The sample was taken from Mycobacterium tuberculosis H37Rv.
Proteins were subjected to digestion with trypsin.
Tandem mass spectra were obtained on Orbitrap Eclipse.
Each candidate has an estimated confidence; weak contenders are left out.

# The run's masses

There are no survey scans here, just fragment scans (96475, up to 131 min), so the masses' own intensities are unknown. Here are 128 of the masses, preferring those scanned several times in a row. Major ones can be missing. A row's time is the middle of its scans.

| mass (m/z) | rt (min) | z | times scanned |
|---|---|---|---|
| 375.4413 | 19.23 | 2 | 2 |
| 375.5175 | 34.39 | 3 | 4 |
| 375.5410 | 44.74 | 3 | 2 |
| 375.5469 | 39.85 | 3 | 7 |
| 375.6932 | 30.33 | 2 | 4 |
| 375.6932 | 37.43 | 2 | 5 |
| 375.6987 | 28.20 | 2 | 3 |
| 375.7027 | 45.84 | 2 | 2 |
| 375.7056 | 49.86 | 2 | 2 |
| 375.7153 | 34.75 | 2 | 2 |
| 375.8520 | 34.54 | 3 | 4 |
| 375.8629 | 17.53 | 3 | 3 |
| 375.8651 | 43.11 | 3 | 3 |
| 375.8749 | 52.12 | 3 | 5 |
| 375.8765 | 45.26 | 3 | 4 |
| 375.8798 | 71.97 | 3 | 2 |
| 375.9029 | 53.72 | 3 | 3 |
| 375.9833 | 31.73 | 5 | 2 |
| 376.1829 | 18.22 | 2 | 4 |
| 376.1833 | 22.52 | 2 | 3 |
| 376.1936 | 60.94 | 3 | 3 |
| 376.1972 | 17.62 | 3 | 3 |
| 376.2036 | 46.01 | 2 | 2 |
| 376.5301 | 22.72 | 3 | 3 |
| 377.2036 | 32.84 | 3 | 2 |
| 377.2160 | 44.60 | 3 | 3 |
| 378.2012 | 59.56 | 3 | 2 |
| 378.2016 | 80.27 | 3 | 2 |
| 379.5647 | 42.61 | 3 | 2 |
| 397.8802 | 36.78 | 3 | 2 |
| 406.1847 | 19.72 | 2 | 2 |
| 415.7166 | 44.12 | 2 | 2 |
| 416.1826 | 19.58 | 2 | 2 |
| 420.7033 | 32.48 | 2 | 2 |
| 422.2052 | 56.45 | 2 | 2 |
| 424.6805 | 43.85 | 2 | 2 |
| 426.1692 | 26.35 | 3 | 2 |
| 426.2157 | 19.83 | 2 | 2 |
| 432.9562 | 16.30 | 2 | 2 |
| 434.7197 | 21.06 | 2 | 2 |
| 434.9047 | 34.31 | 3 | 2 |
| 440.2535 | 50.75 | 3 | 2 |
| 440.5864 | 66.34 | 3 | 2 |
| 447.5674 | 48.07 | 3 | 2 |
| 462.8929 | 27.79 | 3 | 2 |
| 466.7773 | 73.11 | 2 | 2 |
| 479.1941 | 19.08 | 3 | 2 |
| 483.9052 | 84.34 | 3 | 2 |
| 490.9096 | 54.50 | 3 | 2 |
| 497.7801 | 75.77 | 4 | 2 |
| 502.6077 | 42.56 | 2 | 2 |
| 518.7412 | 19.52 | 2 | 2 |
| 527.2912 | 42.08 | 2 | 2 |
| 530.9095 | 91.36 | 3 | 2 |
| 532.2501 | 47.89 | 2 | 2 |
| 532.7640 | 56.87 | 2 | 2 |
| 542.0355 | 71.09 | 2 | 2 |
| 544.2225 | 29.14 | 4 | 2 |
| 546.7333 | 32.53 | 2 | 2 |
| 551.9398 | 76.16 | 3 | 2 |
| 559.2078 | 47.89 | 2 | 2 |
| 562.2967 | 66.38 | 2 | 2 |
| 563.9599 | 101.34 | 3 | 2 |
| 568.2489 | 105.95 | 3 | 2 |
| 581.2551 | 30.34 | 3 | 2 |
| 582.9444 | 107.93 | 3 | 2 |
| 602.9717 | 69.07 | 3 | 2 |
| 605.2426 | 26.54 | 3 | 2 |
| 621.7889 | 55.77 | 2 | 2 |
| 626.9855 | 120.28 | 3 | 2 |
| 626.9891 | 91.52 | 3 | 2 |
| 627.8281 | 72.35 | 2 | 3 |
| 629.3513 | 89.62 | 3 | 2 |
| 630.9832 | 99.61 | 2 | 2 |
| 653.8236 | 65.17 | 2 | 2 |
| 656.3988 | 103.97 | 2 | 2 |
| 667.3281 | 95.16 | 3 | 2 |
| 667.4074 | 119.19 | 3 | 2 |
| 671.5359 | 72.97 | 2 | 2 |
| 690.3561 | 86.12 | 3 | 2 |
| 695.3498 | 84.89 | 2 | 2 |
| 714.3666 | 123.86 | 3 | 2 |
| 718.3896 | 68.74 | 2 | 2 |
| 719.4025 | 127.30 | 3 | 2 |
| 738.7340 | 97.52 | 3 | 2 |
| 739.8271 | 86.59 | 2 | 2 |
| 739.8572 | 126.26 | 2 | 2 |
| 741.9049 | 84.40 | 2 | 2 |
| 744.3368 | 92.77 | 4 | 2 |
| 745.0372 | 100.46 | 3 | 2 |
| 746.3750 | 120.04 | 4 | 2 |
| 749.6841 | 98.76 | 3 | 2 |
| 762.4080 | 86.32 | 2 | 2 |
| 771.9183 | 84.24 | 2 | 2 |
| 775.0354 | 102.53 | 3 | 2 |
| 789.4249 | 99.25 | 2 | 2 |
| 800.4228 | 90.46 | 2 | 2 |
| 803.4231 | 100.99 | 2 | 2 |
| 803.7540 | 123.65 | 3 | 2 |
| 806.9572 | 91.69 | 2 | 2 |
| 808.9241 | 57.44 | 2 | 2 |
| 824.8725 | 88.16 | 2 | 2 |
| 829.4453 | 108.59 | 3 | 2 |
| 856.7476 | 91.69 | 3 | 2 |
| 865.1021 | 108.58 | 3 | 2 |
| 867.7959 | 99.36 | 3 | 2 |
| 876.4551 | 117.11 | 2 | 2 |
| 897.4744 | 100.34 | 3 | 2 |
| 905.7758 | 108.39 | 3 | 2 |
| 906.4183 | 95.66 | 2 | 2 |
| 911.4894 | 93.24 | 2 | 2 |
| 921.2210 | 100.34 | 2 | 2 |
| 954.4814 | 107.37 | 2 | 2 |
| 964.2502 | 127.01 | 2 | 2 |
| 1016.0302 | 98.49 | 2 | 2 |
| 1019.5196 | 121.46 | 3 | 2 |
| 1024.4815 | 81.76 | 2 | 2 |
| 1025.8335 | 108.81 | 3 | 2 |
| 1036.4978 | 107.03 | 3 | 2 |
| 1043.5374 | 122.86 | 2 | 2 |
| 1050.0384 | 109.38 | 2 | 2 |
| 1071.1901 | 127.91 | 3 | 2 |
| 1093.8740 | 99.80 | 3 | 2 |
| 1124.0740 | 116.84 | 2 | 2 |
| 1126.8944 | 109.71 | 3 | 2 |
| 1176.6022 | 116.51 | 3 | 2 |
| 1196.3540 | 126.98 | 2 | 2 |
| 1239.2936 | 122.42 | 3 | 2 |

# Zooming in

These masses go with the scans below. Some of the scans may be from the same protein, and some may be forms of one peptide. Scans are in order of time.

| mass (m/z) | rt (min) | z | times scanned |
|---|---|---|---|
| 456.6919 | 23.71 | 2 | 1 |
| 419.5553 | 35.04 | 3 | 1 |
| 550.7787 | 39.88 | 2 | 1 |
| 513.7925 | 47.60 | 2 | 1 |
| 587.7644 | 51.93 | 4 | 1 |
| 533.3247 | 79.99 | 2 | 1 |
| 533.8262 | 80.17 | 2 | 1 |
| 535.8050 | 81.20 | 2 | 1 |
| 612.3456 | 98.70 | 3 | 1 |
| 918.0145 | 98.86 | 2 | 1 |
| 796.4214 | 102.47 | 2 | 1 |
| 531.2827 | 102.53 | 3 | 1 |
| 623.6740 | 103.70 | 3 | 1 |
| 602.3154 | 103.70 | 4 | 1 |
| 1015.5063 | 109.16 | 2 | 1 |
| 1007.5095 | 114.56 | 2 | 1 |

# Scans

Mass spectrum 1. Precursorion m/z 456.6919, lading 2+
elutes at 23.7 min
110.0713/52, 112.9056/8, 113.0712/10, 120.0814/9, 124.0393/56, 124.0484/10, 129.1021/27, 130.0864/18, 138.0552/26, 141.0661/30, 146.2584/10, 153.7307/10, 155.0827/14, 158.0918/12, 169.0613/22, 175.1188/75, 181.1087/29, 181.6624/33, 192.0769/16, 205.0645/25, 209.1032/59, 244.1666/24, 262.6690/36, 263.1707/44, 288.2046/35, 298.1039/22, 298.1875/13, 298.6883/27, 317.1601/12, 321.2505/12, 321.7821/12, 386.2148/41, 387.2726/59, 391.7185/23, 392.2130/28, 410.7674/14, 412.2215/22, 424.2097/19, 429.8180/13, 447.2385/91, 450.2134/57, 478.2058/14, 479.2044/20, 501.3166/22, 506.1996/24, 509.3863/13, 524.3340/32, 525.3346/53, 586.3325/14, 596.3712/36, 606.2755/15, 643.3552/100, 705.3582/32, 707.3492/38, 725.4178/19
Ions assigned: no assignments
Plausible peptides: no confident match

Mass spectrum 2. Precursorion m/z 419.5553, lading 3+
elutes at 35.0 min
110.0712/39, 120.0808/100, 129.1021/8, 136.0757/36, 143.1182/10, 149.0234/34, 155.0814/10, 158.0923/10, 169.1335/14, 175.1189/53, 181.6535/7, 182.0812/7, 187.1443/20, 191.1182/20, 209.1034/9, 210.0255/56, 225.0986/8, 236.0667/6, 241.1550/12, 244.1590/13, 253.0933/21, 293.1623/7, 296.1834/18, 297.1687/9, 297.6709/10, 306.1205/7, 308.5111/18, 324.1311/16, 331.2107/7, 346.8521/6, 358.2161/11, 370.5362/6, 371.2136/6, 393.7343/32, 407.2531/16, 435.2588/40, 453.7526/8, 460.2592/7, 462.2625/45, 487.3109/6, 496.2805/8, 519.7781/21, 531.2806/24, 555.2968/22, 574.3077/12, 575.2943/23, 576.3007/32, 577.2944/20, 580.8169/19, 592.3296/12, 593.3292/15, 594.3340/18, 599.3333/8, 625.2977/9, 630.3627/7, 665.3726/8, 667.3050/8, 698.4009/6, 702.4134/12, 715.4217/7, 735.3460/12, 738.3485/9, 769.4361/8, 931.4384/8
Ions assigned:
ion	m/z
y1 +R	175.1189
y4 +VGR	487.3109
y4 2+	244.1590
y6 +VE	715.4217
y6 2+	358.2161
y7 2+ +A	393.7343
y8 2+ +H	462.2625
y8 3+	308.5111
y9 2+ +D	519.7781
y9 3+	346.8521
y10 2+ +A	555.2968
y1-NH3	158.0923
y3-NH3	371.2136
y5-NH3	599.3333
y6-NH3	698.4009
y7-NH3	769.4361
y8-NH3 2+	453.7526
a2	191.1182
ADH internal	324.1311
imm. H	110.0712
imm. F	120.0808
Plausible peptides: {"FADHAVEVGRR": "99%"}
From: Phosphate-specific transport system accessory protein PhoU homolog 1 (phoU1, P9WI97)

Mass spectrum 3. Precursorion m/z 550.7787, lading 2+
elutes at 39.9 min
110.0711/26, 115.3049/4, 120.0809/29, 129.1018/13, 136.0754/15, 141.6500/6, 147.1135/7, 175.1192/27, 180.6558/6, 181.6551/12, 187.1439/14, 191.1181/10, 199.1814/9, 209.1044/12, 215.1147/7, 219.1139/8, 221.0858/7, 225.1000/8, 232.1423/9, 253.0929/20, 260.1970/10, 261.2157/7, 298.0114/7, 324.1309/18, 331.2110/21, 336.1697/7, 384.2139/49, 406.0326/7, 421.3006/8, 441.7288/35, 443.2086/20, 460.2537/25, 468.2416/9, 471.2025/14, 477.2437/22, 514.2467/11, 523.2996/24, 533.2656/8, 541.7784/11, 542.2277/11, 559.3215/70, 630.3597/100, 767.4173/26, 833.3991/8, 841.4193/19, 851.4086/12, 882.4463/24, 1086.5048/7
Against scan 2, this peptide measures about 156.10 Da lighter. Shared peaks include scan 2's y1. Moved by the same mass, divided by the ion's charge: that scan's y4 to 331.2110 (y3 here), y6 to 559.3215 (y5 here), y8 2+ to 384.2139 (y7 2+ here), y9 2+ to 441.7288 (y8 2+ here), y10 2+ to 477.2437 (y9 2+ here).
Ions assigned:
ion	m/z
y1 +R	175.1192
y2 +G	232.1423
y3 +V	331.2110
y4 +E	460.2537
y5 +V	559.3215
y6 +A	630.3597
y7 +H	767.4173
y7 2+	384.2139
y8 +D	882.4463
y8 2+	441.7288
y9 2+ +A	477.2437
b2 +FA	219.1139
b4 +DH	471.2025
y2-NH3	215.1147
y9-H2O 2+	468.2416
b8-H2O	851.4086
a2	191.1181
a4	443.2086
prec-H2O 2+	541.7784
HA internal	209.1044
DH-CO internal	225.1000
DH internal	253.0929
ADH internal	324.1309
imm. H	110.0711
imm. F	120.0809
Plausible peptides: {"FADHAVEVGR": "99%"}
From: Phosphate-specific transport system accessory protein PhoU homolog 1 (phoU1, P9WI97)

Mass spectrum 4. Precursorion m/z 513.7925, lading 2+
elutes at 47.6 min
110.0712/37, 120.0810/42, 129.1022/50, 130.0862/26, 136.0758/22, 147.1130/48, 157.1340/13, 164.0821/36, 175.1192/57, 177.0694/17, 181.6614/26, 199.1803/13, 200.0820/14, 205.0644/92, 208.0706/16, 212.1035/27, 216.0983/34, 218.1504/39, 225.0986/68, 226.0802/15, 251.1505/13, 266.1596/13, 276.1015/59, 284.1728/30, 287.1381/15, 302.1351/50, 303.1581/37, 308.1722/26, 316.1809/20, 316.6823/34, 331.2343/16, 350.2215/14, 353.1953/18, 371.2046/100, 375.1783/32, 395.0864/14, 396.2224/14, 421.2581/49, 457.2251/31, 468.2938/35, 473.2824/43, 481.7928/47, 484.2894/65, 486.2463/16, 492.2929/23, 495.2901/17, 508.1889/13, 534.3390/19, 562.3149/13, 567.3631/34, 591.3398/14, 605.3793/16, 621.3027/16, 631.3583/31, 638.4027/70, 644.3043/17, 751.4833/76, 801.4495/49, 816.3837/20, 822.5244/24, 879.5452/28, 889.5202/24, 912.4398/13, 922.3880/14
Ions assigned:
ion	m/z
y1 +K	147.1130
y2 +A	218.1504
y3 +I	331.2343
y4 +H	468.2938
y5 +V	567.3631
y6 +A	638.4027
y7 +L	751.4833
y8 +A	822.5244
y9 +G	879.5452
b2 +M[Oxidation]G	205.0644
b3 +A	276.1015
y1-H2O	129.1022
y1-NH3	130.0862
b3-CH4SO	212.1035
b5-CH4SO	396.2224
b6-CH4SO	495.2901
a2	177.0694
prec-CH4SO 2+	481.7928
AVH internal	308.1722
VHI internal	350.2215
LAVH internal	421.2581
imm. H	110.0712
Plausible peptides: {"M[Oxidation]GALAVHIAK": "99%"}
From: Phosphate-specific transport system accessory protein PhoU homolog 1 (phoU1, P9WI97)

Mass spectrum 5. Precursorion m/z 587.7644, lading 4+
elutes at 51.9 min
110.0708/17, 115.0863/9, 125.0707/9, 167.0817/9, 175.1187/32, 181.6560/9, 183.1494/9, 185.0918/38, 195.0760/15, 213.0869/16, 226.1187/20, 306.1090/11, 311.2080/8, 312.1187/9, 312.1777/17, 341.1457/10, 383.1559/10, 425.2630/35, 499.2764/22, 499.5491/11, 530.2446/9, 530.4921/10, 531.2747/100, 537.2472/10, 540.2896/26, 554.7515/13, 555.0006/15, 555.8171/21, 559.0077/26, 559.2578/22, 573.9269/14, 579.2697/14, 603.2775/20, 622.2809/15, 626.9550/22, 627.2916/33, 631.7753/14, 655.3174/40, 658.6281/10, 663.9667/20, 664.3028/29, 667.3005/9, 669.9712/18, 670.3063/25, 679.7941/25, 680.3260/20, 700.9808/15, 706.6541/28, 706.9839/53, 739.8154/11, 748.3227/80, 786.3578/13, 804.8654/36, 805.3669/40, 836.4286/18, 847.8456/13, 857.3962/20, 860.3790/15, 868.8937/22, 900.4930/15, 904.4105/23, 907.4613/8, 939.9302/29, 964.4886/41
Ions assigned:
ion	m/z
y1 +R	175.1187
y2 +H	312.1777
y3 +L	425.2630
y4 +D	540.2896
y5 +D	655.3174
y6 +M	786.3578
y7 +A	857.3962
y10 2+ +RDD	622.2809
y11 2+ +D	679.7941
y12 2+ +H	748.3227
y13 2+ +L	804.8654
y14 2+ +Q	868.8937
y15 2+ +A	904.4105
y15 3+	603.2775
y16 2+ +A	939.9302
y16 3+	626.9550
y17 3+ +E	669.9712
y19 4+ +PQ	559.0077
b2 +DP	213.0869
b3 +Q	341.1457
y12-NH3 2+	739.8154
y14-NH3 2+	860.3790
b2-H2O	195.0760
a2	185.0918
PQ internal	226.1187
imm. H	110.0708
y19 4+ 13C	559.2578
y16 3+ 13C	627.2916
y17 3+ 13C	670.3063
y13 2+ 13C	805.3669
Plausible peptides: {"DPQEAAQLHDRDDAMDDLHR": "99%"}
From: Phosphate-specific transport system accessory protein PhoU homolog 1 (phoU1, P9WI97)

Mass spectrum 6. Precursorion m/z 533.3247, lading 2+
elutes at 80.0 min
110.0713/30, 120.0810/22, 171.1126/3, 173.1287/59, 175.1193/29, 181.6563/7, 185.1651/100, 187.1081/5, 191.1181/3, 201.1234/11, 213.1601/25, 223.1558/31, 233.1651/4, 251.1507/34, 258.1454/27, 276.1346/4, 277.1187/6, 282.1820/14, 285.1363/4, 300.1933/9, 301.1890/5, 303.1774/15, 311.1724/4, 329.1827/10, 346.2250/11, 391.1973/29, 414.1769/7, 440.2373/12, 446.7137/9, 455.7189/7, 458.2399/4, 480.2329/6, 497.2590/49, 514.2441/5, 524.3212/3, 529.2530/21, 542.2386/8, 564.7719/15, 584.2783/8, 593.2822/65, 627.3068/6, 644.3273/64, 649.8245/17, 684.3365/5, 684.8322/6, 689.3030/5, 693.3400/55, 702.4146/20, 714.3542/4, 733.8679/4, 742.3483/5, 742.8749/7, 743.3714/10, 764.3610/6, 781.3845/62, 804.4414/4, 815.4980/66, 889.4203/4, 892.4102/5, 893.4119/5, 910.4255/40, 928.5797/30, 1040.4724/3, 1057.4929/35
Ions assigned:
ion	m/z
y1 +R	175.1193
y6	702.4146
y7 +L	815.4980
y8 +L	928.5797
b2 +HL	251.1507
b3-H2O	346.2250
a2	223.1558
prec-H2O 2+	524.3212
imm. H	110.0713
Plausible peptides: {"HLLSVLIDR": "98%"}
From: Phosphate-specific transport system accessory protein PhoU homolog 1 (phoU1, P9WI97)
Probably mixed in: IVSIGAFEHFGHQR [z=3] - b2 213.1601, b3 300.1933, y2 303.1774, y3 440.2373, y4 497.2590, y5 644.3273, y6 781.3845, y7 910.4255, y8 1057.4929

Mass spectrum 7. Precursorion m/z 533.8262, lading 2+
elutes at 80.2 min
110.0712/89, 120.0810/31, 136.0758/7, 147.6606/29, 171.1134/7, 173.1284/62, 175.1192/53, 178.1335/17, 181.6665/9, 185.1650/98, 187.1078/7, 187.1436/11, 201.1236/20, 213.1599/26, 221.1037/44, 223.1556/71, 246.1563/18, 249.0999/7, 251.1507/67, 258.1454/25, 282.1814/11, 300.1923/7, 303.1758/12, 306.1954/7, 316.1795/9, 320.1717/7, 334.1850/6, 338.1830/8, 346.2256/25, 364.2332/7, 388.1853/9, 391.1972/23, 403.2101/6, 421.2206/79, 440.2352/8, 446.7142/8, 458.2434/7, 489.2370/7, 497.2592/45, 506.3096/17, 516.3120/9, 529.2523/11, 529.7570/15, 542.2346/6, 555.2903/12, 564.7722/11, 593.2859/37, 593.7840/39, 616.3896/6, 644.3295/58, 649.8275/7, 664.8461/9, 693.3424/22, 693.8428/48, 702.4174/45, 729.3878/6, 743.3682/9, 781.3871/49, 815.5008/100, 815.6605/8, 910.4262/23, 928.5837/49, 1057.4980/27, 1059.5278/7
Ions assigned:
ion	m/z
y1 +R	175.1192
y4 +LID	516.3120
y6 +SV	702.4174
y7 +L	815.5008
y8 +L	928.5837
b2 +HL	251.1507
b3 +L	364.2332
b3-H2O	346.2256
a2	223.1556
LSV-H2O internal	282.1814
LSV internal	300.1923
imm. H	110.0712
Plausible peptides: {"HLLSVLIDR isolated at M+1": "99%"}
From: Phosphate-specific transport system accessory protein PhoU homolog 1 (phoU1, P9WI97)

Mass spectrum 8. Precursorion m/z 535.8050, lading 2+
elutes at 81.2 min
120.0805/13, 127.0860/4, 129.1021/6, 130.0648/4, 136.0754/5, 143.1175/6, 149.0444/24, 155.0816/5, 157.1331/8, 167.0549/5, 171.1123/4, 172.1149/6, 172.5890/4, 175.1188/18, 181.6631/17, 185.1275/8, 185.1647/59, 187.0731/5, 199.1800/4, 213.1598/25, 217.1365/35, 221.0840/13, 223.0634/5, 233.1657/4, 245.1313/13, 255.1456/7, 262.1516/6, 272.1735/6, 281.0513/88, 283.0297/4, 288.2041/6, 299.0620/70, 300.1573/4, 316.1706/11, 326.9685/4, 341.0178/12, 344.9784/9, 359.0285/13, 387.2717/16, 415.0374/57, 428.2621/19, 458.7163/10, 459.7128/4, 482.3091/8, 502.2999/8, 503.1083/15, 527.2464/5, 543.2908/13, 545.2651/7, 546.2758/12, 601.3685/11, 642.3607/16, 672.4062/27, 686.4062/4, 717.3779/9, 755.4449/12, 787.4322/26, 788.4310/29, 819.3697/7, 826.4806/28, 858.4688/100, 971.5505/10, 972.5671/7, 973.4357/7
Ions assigned:
ion	m/z
y1 +R	175.1188
y2 +S	262.1516
y5 +PPS	543.2908
y8 +GLL	826.4806
b2 +ML	245.1313
a2	217.1365
Plausible peptides: {"MLGLLPPSSR": "45%"}
From: Uncharacterized protein (ERS007661_03162, A0A655FKX2), if the peptide is right
Probably mixed in: VLADAVDVLR [z=2] - b2 213.1598, y2 288.2041, y3 387.2717, y4 502.2999, y5 601.3685, y6 672.4062, y7 787.4322, y8 858.4688, y9 971.5505

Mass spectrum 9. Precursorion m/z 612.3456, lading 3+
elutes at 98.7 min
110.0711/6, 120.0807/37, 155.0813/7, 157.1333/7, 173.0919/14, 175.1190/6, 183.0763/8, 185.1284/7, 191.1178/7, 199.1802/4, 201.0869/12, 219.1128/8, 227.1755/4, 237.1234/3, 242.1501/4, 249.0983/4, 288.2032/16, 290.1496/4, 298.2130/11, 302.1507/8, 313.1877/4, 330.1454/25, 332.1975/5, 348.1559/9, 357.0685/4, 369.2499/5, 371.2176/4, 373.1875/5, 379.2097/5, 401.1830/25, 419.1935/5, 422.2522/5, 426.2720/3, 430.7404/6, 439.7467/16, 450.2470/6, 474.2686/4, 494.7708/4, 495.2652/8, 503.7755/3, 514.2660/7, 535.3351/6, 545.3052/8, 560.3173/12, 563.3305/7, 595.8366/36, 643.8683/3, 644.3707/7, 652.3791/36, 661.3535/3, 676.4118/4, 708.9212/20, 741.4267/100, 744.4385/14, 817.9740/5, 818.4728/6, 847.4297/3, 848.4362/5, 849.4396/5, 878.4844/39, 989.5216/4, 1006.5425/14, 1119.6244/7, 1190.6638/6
Ions assigned:
ion	m/z
y1 +R	175.1190
y2 +L	288.2032
y4 +GE	474.2686
y5 +A	545.3052
y6 +V	644.3707
y7 +P	741.4267
y7 2+	371.2176
y8 +H	878.4844
y8 2+	439.7467
y9 +Q	1006.5425
y9 2+	503.7755
y10 +L	1119.6244
y10 2+	560.3173
y11 +A	1190.6638
y11 2+	595.8366
y12 2+ +L	652.3791
y13 2+ +L	708.9212
y14 2+ +A	744.4385
y15 2+ +F	817.9740
b2 +EA	201.0869
b3 +F	348.1559
b4 +A	419.1935
y8-H2O 2+	430.7404
y9-NH3	989.5216
y9-H2O 2+	494.7708
y9-NH3 2+	495.2652
y12-NH3 2+	643.8683
b2-H2O	183.0763
b3-H2O	330.1454
b4-H2O	401.1830
b5-H2O	514.2660
a2	173.0919
AL-CO internal	157.1333
AL internal	185.1284
AF-CO internal	191.1178
LL-CO internal	199.1802
AF internal	219.1128
LL internal	227.1755
LQ internal	242.1501
AFA internal	290.1496
ALL internal	298.2130
ALQ internal	313.1877
FAL internal	332.1975
ALLA internal	369.2499
LQH internal	379.2097
LALQ internal	426.2720
ALQH internal	450.2470
imm. H	110.0711
imm. F	120.0807
y15 2+ 13C	818.4728
Plausible peptides: {"EAFALLALQHPVAGELR": "99%"}
From: Phosphate-specific transport system accessory protein PhoU homolog 1 (phoU1, P9WI97)

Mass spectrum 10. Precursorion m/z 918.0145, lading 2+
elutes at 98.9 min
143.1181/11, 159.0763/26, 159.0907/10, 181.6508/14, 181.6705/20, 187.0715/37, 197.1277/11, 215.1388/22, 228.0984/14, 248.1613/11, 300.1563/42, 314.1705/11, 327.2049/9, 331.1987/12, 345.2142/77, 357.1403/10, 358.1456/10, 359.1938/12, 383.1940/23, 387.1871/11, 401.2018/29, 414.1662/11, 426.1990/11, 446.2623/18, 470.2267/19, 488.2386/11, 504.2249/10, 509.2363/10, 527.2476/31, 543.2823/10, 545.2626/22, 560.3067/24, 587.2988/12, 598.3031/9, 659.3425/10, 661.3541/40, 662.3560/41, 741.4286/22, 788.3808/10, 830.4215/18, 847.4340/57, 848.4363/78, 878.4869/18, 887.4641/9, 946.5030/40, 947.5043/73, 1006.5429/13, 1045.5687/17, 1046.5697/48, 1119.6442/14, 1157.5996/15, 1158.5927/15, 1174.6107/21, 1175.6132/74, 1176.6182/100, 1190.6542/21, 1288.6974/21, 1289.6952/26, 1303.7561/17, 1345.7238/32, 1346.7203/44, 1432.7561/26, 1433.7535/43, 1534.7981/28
Same neutral mass as scan 9, in a different charge state and at about the same time. Recurring here: scan 9's y7, y8, y9, y10 and y11.
Ions assigned:
ion	m/z
y7	741.4286
y8 +H	878.4869
y9 +Q	1006.5429
y10 +L	1119.6442
y11 +A	1190.6542
y12 +L	1303.7561
b11-NH3	1174.6107
Plausible peptides: {"EAFALLALQHPVAGELR": "90%"}
From: Phosphate-specific transport system accessory protein PhoU homolog 1 (phoU1, P9WI97)

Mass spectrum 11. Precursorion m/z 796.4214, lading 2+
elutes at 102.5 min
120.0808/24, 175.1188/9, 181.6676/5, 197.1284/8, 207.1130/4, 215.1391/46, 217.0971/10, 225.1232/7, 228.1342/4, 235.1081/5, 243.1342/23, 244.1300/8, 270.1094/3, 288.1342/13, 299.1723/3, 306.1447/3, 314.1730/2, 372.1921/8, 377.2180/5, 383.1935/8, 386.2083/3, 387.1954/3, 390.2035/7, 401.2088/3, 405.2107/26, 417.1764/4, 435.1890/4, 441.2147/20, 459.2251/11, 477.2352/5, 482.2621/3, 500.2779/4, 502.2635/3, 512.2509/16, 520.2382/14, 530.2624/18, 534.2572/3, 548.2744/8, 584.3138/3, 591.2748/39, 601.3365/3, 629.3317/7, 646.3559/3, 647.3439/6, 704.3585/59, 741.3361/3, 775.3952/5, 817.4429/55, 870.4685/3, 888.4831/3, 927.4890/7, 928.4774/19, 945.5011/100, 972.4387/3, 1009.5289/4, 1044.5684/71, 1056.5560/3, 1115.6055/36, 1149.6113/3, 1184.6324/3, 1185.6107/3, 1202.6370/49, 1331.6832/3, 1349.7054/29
Ions assigned:
ion	m/z
y1 +R	175.1188
y3 +TE	405.2107
y4 +D	520.2382
y5 +A	591.2748
y6 +I	704.3585
y7 +I	817.4429
y8 +Q	945.5011
y9 +V	1044.5684
y10 +A	1115.6055
y11 +S	1202.6370
y12 +F	1349.7054
b2 +EI	243.1342
b3 +F	390.2035
b4 +S	477.2352
b5 +A	548.2744
b6 +V	647.3439
b7 +Q	775.3952
b8 +I	888.4831
y3-H2O	387.1954
y8-H2O	927.4890
y8-NH3	928.4774
y11-H2O	1184.6324
y11-NH3	1185.6107
b2-H2O	225.1232
b3-H2O	372.1921
b4-H2O	459.2251
b5-H2O	530.2624
b6-H2O	629.3317
b8-H2O	870.4685
a2	215.1391
FS-CO internal	207.1130
FS-H2O internal	217.0971
VQ internal	228.1342
FS internal	235.1081
FSA-H2O internal	288.1342
AVQ internal	299.1723
FSA internal	306.1447
imm. F	120.0808
Plausible peptides: {"EIFSAVQIIADTER": "99%"}
From: Phosphate-specific transport system accessory protein PhoU homolog 1 (phoU1, P9WI97)

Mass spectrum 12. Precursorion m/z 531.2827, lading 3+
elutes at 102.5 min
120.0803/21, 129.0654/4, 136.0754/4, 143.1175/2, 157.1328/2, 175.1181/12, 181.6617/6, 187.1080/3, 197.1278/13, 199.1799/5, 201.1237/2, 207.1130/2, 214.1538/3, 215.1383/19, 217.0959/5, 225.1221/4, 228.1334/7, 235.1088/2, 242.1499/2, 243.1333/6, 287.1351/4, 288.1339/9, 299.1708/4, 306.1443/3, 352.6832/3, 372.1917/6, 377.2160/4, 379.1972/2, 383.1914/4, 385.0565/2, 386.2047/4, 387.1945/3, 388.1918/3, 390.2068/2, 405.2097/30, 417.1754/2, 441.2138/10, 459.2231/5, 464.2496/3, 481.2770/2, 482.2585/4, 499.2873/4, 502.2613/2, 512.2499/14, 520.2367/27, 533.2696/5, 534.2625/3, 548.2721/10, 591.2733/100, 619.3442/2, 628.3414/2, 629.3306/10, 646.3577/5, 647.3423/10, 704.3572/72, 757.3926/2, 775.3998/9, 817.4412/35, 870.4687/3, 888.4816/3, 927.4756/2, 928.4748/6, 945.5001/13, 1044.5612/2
Same neutral mass as scan 11, at another charge and at about the same time. Shared peaks include scan 11's y1, y3, y4, y5, y6, y7, y8 and y9.
Ions assigned:
ion	m/z
y1 +R	175.1181
y3 +TE	405.2097
y4 +D	520.2367
y5 +A	591.2733
y6 +I	704.3572
y6 2+	352.6832
y7 +I	817.4412
y8 +Q	945.5001
y9 +V	1044.5612
b2 +EI	243.1333
b3 +F	390.2068
b5 +SA	548.2721
b6 +V	647.3423
b7 +Q	775.3998
b8 +I	888.4816
y2-NH3	287.1351
y3-H2O	387.1945
y8-NH3	928.4748
y8-H2O 2+	464.2496
b2-H2O	225.1221
b3-H2O	372.1917
b4-H2O	459.2231
b6-H2O	629.3306
b7-H2O	757.3926
b8-H2O	870.4687
a2	215.1383
a6	619.3442
FS-CO internal	207.1130
QI-CO internal	214.1538
FS-H2O internal	217.0959
VQ internal	228.1334
FS internal	235.1088
QI internal	242.1499
FSA-H2O internal	288.1339
AVQ internal	299.1708
FSA internal	306.1443
SAVQ internal	386.2047
imm. F	120.0803
Plausible peptides: {"EIFSAVQIIADTER": "99%"}
From: Phosphate-specific transport system accessory protein PhoU homolog 1 (phoU1, P9WI97)

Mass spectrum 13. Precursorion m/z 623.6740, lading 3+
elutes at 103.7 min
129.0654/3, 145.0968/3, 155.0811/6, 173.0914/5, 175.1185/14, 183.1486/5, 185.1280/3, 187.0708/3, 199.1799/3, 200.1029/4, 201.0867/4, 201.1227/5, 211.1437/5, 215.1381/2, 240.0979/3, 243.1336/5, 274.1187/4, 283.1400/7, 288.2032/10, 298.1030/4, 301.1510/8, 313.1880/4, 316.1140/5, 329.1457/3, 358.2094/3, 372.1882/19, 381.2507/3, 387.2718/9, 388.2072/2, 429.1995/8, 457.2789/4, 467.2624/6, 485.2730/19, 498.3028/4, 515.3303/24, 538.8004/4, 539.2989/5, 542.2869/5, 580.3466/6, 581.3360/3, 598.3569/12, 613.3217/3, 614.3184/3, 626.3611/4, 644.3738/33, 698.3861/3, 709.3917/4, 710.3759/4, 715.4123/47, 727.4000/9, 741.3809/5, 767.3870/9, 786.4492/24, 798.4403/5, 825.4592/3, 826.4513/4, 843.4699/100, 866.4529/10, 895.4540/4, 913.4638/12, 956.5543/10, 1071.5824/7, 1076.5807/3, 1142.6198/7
Ions assigned:
ion	m/z
y1 +R	175.1185
y2 +I	288.2032
y3 +V	387.2718
y4 +Q	515.3303
y5 +E	644.3738
y6 +A	715.4123
y6 2+	358.2094
y7 +A	786.4492
y8 +G	843.4699
y9 +I	956.5543
y10 +D	1071.5824
y11 +A	1142.6198
b2 +AT	173.0914
b3 +Q	301.1510
b4 +A	372.1882
b5 +L	485.2730
b6 +L	598.3569
b7 +E	727.4000
b8 +A	798.4403
b9 +D	913.4638
y4-NH3	498.3028
y5-H2O	626.3611
y6-NH3	698.3861
y8-H2O	825.4592
y8-NH3	826.4513
b2-H2O	155.0811
b3-H2O	283.1400
b5-H2O	467.2624
b6-H2O	580.3466
b6-NH3	581.3360
b7-H2O	709.3917
b7-NH3	710.3759
b9-H2O	895.4540
a2	145.0968
a5	457.2789
GA internal	129.0654
AL internal	185.1280
AD internal	187.0708
QA internal	200.1029
EA internal	201.0867
LE-CO internal	215.1381
LE internal	243.1336
EAD-H2O internal	298.1030
QAL internal	313.1880
EAD internal	316.1140
AEQ internal	329.1457
LEAD internal	429.1995
Plausible peptides: {"ATQALLEADIGAAEQVIR": "99%"}
From: Phosphate-specific transport system accessory protein PhoU homolog 1 (phoU1, P9WI97)

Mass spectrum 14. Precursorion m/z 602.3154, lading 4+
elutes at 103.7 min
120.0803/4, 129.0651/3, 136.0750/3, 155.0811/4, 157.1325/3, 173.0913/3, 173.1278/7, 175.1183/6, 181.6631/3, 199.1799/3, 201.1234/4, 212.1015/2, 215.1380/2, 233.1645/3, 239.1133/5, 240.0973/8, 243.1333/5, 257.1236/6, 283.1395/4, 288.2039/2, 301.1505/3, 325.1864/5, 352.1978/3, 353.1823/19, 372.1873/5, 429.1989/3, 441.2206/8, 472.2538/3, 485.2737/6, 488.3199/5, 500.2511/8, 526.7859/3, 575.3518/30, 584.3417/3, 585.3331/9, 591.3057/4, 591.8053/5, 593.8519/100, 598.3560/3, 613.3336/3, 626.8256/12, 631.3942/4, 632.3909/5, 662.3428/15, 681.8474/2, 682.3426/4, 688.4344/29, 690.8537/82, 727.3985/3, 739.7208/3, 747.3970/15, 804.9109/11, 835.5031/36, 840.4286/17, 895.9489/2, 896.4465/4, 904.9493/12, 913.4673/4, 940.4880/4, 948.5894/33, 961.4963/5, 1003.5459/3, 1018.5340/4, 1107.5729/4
Compared with scan 13, this peptide measures about 537.23 Da heavier. Recurring here: that scan's b2, b3, b4, b5, b6, b7, b9 and y1. Shifted by that mass, divided by the ion's charge: that scan's y6 2+ to 626.8256 (y10 2+ here).
Ions assigned:
ion	m/z
y1 +R	175.1183
y3 +HE	441.2206
y8 2+	526.7859
y9 2+ +E	591.3057
y10 2+ +A	626.8256
y11 2+ +A	662.3428
y12 2+ +G	690.8537
y13 2+ +I	747.3970
y14 2+ +D	804.9109
y15 2+ +A	840.4286
y16 2+ +E	904.9493
y17 2+ +L	961.4963
b2 +AT	173.0913
b3 +Q	301.1505
b4 +A	372.1873
b5 +L	485.2737
b6 +L	598.3560
b7 +E	727.3985
b9 +AD	913.4673
y12-H2O 2+	681.8474
y12-NH3 2+	682.3426
y16-H2O 2+	895.9489
b2-H2O	155.0811
b3-H2O	283.1395
b9-NH3	896.4465
b21-H2O 2+	1107.5729
LEAD internal	429.1989
y9 2+ 13C	591.8053
Plausible peptides: {"ATQALLEADIGAAEQVIRDHER": "99%"}
From: Phosphate-specific transport system accessory protein PhoU homolog 1 (phoU1, P9WI97)
Probably mixed in: QQLFLSSLLR [z=2] - b2 257.1236, y2 288.2039, y4 488.3199, y5 575.3518, y6 688.4344, y7 835.5031, y8 948.5894

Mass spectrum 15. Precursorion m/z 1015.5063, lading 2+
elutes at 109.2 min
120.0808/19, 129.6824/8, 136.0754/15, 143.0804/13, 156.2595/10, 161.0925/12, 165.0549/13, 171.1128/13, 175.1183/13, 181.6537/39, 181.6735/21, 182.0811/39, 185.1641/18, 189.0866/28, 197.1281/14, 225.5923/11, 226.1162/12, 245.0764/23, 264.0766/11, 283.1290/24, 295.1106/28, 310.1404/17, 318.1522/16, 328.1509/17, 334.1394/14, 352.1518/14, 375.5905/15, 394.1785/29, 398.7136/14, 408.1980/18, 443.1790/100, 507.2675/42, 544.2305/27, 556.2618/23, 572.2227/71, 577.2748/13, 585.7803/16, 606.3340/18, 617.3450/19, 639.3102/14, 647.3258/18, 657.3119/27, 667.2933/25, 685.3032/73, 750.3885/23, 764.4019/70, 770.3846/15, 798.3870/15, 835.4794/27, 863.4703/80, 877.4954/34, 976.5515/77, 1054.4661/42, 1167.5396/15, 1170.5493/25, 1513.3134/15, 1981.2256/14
Ions assigned:
ion	m/z
y1 +Y	182.0811
y2 +T	283.1290
y9	1054.4661
y10 +L	1167.5396
b4	507.2675
b5 +V	606.3340
b7 +TG	764.4019
b8 +V	863.4703
b9 +L	976.5515
y3-H2O	352.1518
a2	185.1641
a8	835.4794
PTE-H2O internal	310.1404
PTE internal	328.1509
FM[Oxidation]V internal	394.1785
IFM[Oxidation] internal	408.1980
PTED internal	443.1790
PTEDE internal	572.2227
PTEDEI internal	685.3032
imm. F	120.0808
imm. Y	136.0754
Plausible peptides: {"VIFM[Oxidation]VTGVLPTEDEISTY": "90%"}
From: Phosphate-specific transport system accessory protein PhoU homolog 1 (phoU1, P9WI97)

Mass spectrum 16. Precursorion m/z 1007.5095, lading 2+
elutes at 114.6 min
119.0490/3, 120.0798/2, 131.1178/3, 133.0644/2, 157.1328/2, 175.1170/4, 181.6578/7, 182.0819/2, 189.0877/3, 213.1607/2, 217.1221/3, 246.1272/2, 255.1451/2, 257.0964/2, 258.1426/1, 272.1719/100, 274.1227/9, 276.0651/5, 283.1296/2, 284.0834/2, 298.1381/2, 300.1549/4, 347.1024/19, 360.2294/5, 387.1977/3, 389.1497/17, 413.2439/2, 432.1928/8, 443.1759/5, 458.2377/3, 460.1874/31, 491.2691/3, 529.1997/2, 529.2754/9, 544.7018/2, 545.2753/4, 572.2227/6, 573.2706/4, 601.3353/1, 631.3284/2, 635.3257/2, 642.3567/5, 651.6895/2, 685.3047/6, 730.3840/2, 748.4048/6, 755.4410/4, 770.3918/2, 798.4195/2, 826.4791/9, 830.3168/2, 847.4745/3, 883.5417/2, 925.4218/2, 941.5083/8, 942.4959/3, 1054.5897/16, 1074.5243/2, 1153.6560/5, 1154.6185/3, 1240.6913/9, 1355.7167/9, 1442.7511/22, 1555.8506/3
Against scan 15, the neutral mass is about 15.99 Da lighter. The peaks in common include that scan's y1 and y2. Shifted by that mass: scan 15's b4 to 491.2691, b7 to 748.4048, b8 to 847.4745.
Ions assigned:
ion	m/z
y1 +Y	182.0819
y2 +T	283.1296
b2 +VI	213.1607
b3 +F	360.2294
b4 +M	491.2691
b7 +VTG	748.4048
b8 +V	847.4745
imm. F	120.0798
Plausible peptides: {"VIFMVTGVLPTEDEISTY": "90%"}
From: Phosphate-specific transport system accessory protein PhoU homolog 1 (phoU1, P9WI97)
Probably mixed in: IC[Carbamidomethyl]DAISDSVLDALLAADPR [z=2] - y2 272.1719, b2 274.1227, y3 387.1977, b3 389.1497, y4 458.2377, b4 460.1874, y5 529.2754, b5 573.2706, y6 642.3567, y7 755.4410, y8 826.4791, y9 941.5083, y10 1054.5897, y11 1153.6560, y12 1240.6913, y13 1355.7167, y14 1442.7511

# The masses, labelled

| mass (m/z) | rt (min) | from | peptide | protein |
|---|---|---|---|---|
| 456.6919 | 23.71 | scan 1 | unassigned | - |
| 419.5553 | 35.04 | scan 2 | FADHAVEVGRR | phoU1 |
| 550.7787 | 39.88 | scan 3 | FADHAVEVGR | phoU1 |
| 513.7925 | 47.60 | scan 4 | M[Oxidation]GALAVHIAK | phoU1 |
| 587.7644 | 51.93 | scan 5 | DPQEAAQLHDRDDAMDDLHR | phoU1 |
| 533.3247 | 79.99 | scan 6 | HLLSVLIDR | phoU1 |
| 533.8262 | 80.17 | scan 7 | HLLSVLIDR isolated at M+1 | phoU1 |
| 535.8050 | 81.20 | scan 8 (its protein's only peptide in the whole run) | MLGLLPPSSR (only a guess) | Uncharacterized protein (A0A655FKX2), if the peptide is right (rests on one peptide) |
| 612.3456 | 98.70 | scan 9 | EAFALLALQHPVAGELR | phoU1 |
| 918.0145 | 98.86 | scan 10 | EAFALLALQHPVAGELR | phoU1 |
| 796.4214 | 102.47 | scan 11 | EIFSAVQIIADTER | phoU1 |
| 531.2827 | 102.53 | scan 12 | EIFSAVQIIADTER | phoU1 |
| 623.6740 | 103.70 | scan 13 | ATQALLEADIGAAEQVIR | phoU1 |
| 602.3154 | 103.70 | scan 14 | ATQALLEADIGAAEQVIRDHER | phoU1 |
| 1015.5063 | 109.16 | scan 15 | VIFM[Oxidation]VTGVLPTEDEISTY | phoU1 |
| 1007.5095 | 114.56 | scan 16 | VIFMVTGVLPTEDEISTY | phoU1 |

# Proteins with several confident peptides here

- Scans 2, 3, 4, 5, 6, 7, 9, 10, 11, 12, 13, 14, 15 and 16: 10 peptides of Phosphate-specific transport system accessory protein PhoU homolog 1 (phoU1, P9WI97). These scans cover residues 30-51, 62-102, 143-171 and 193-221 of its 221 residues.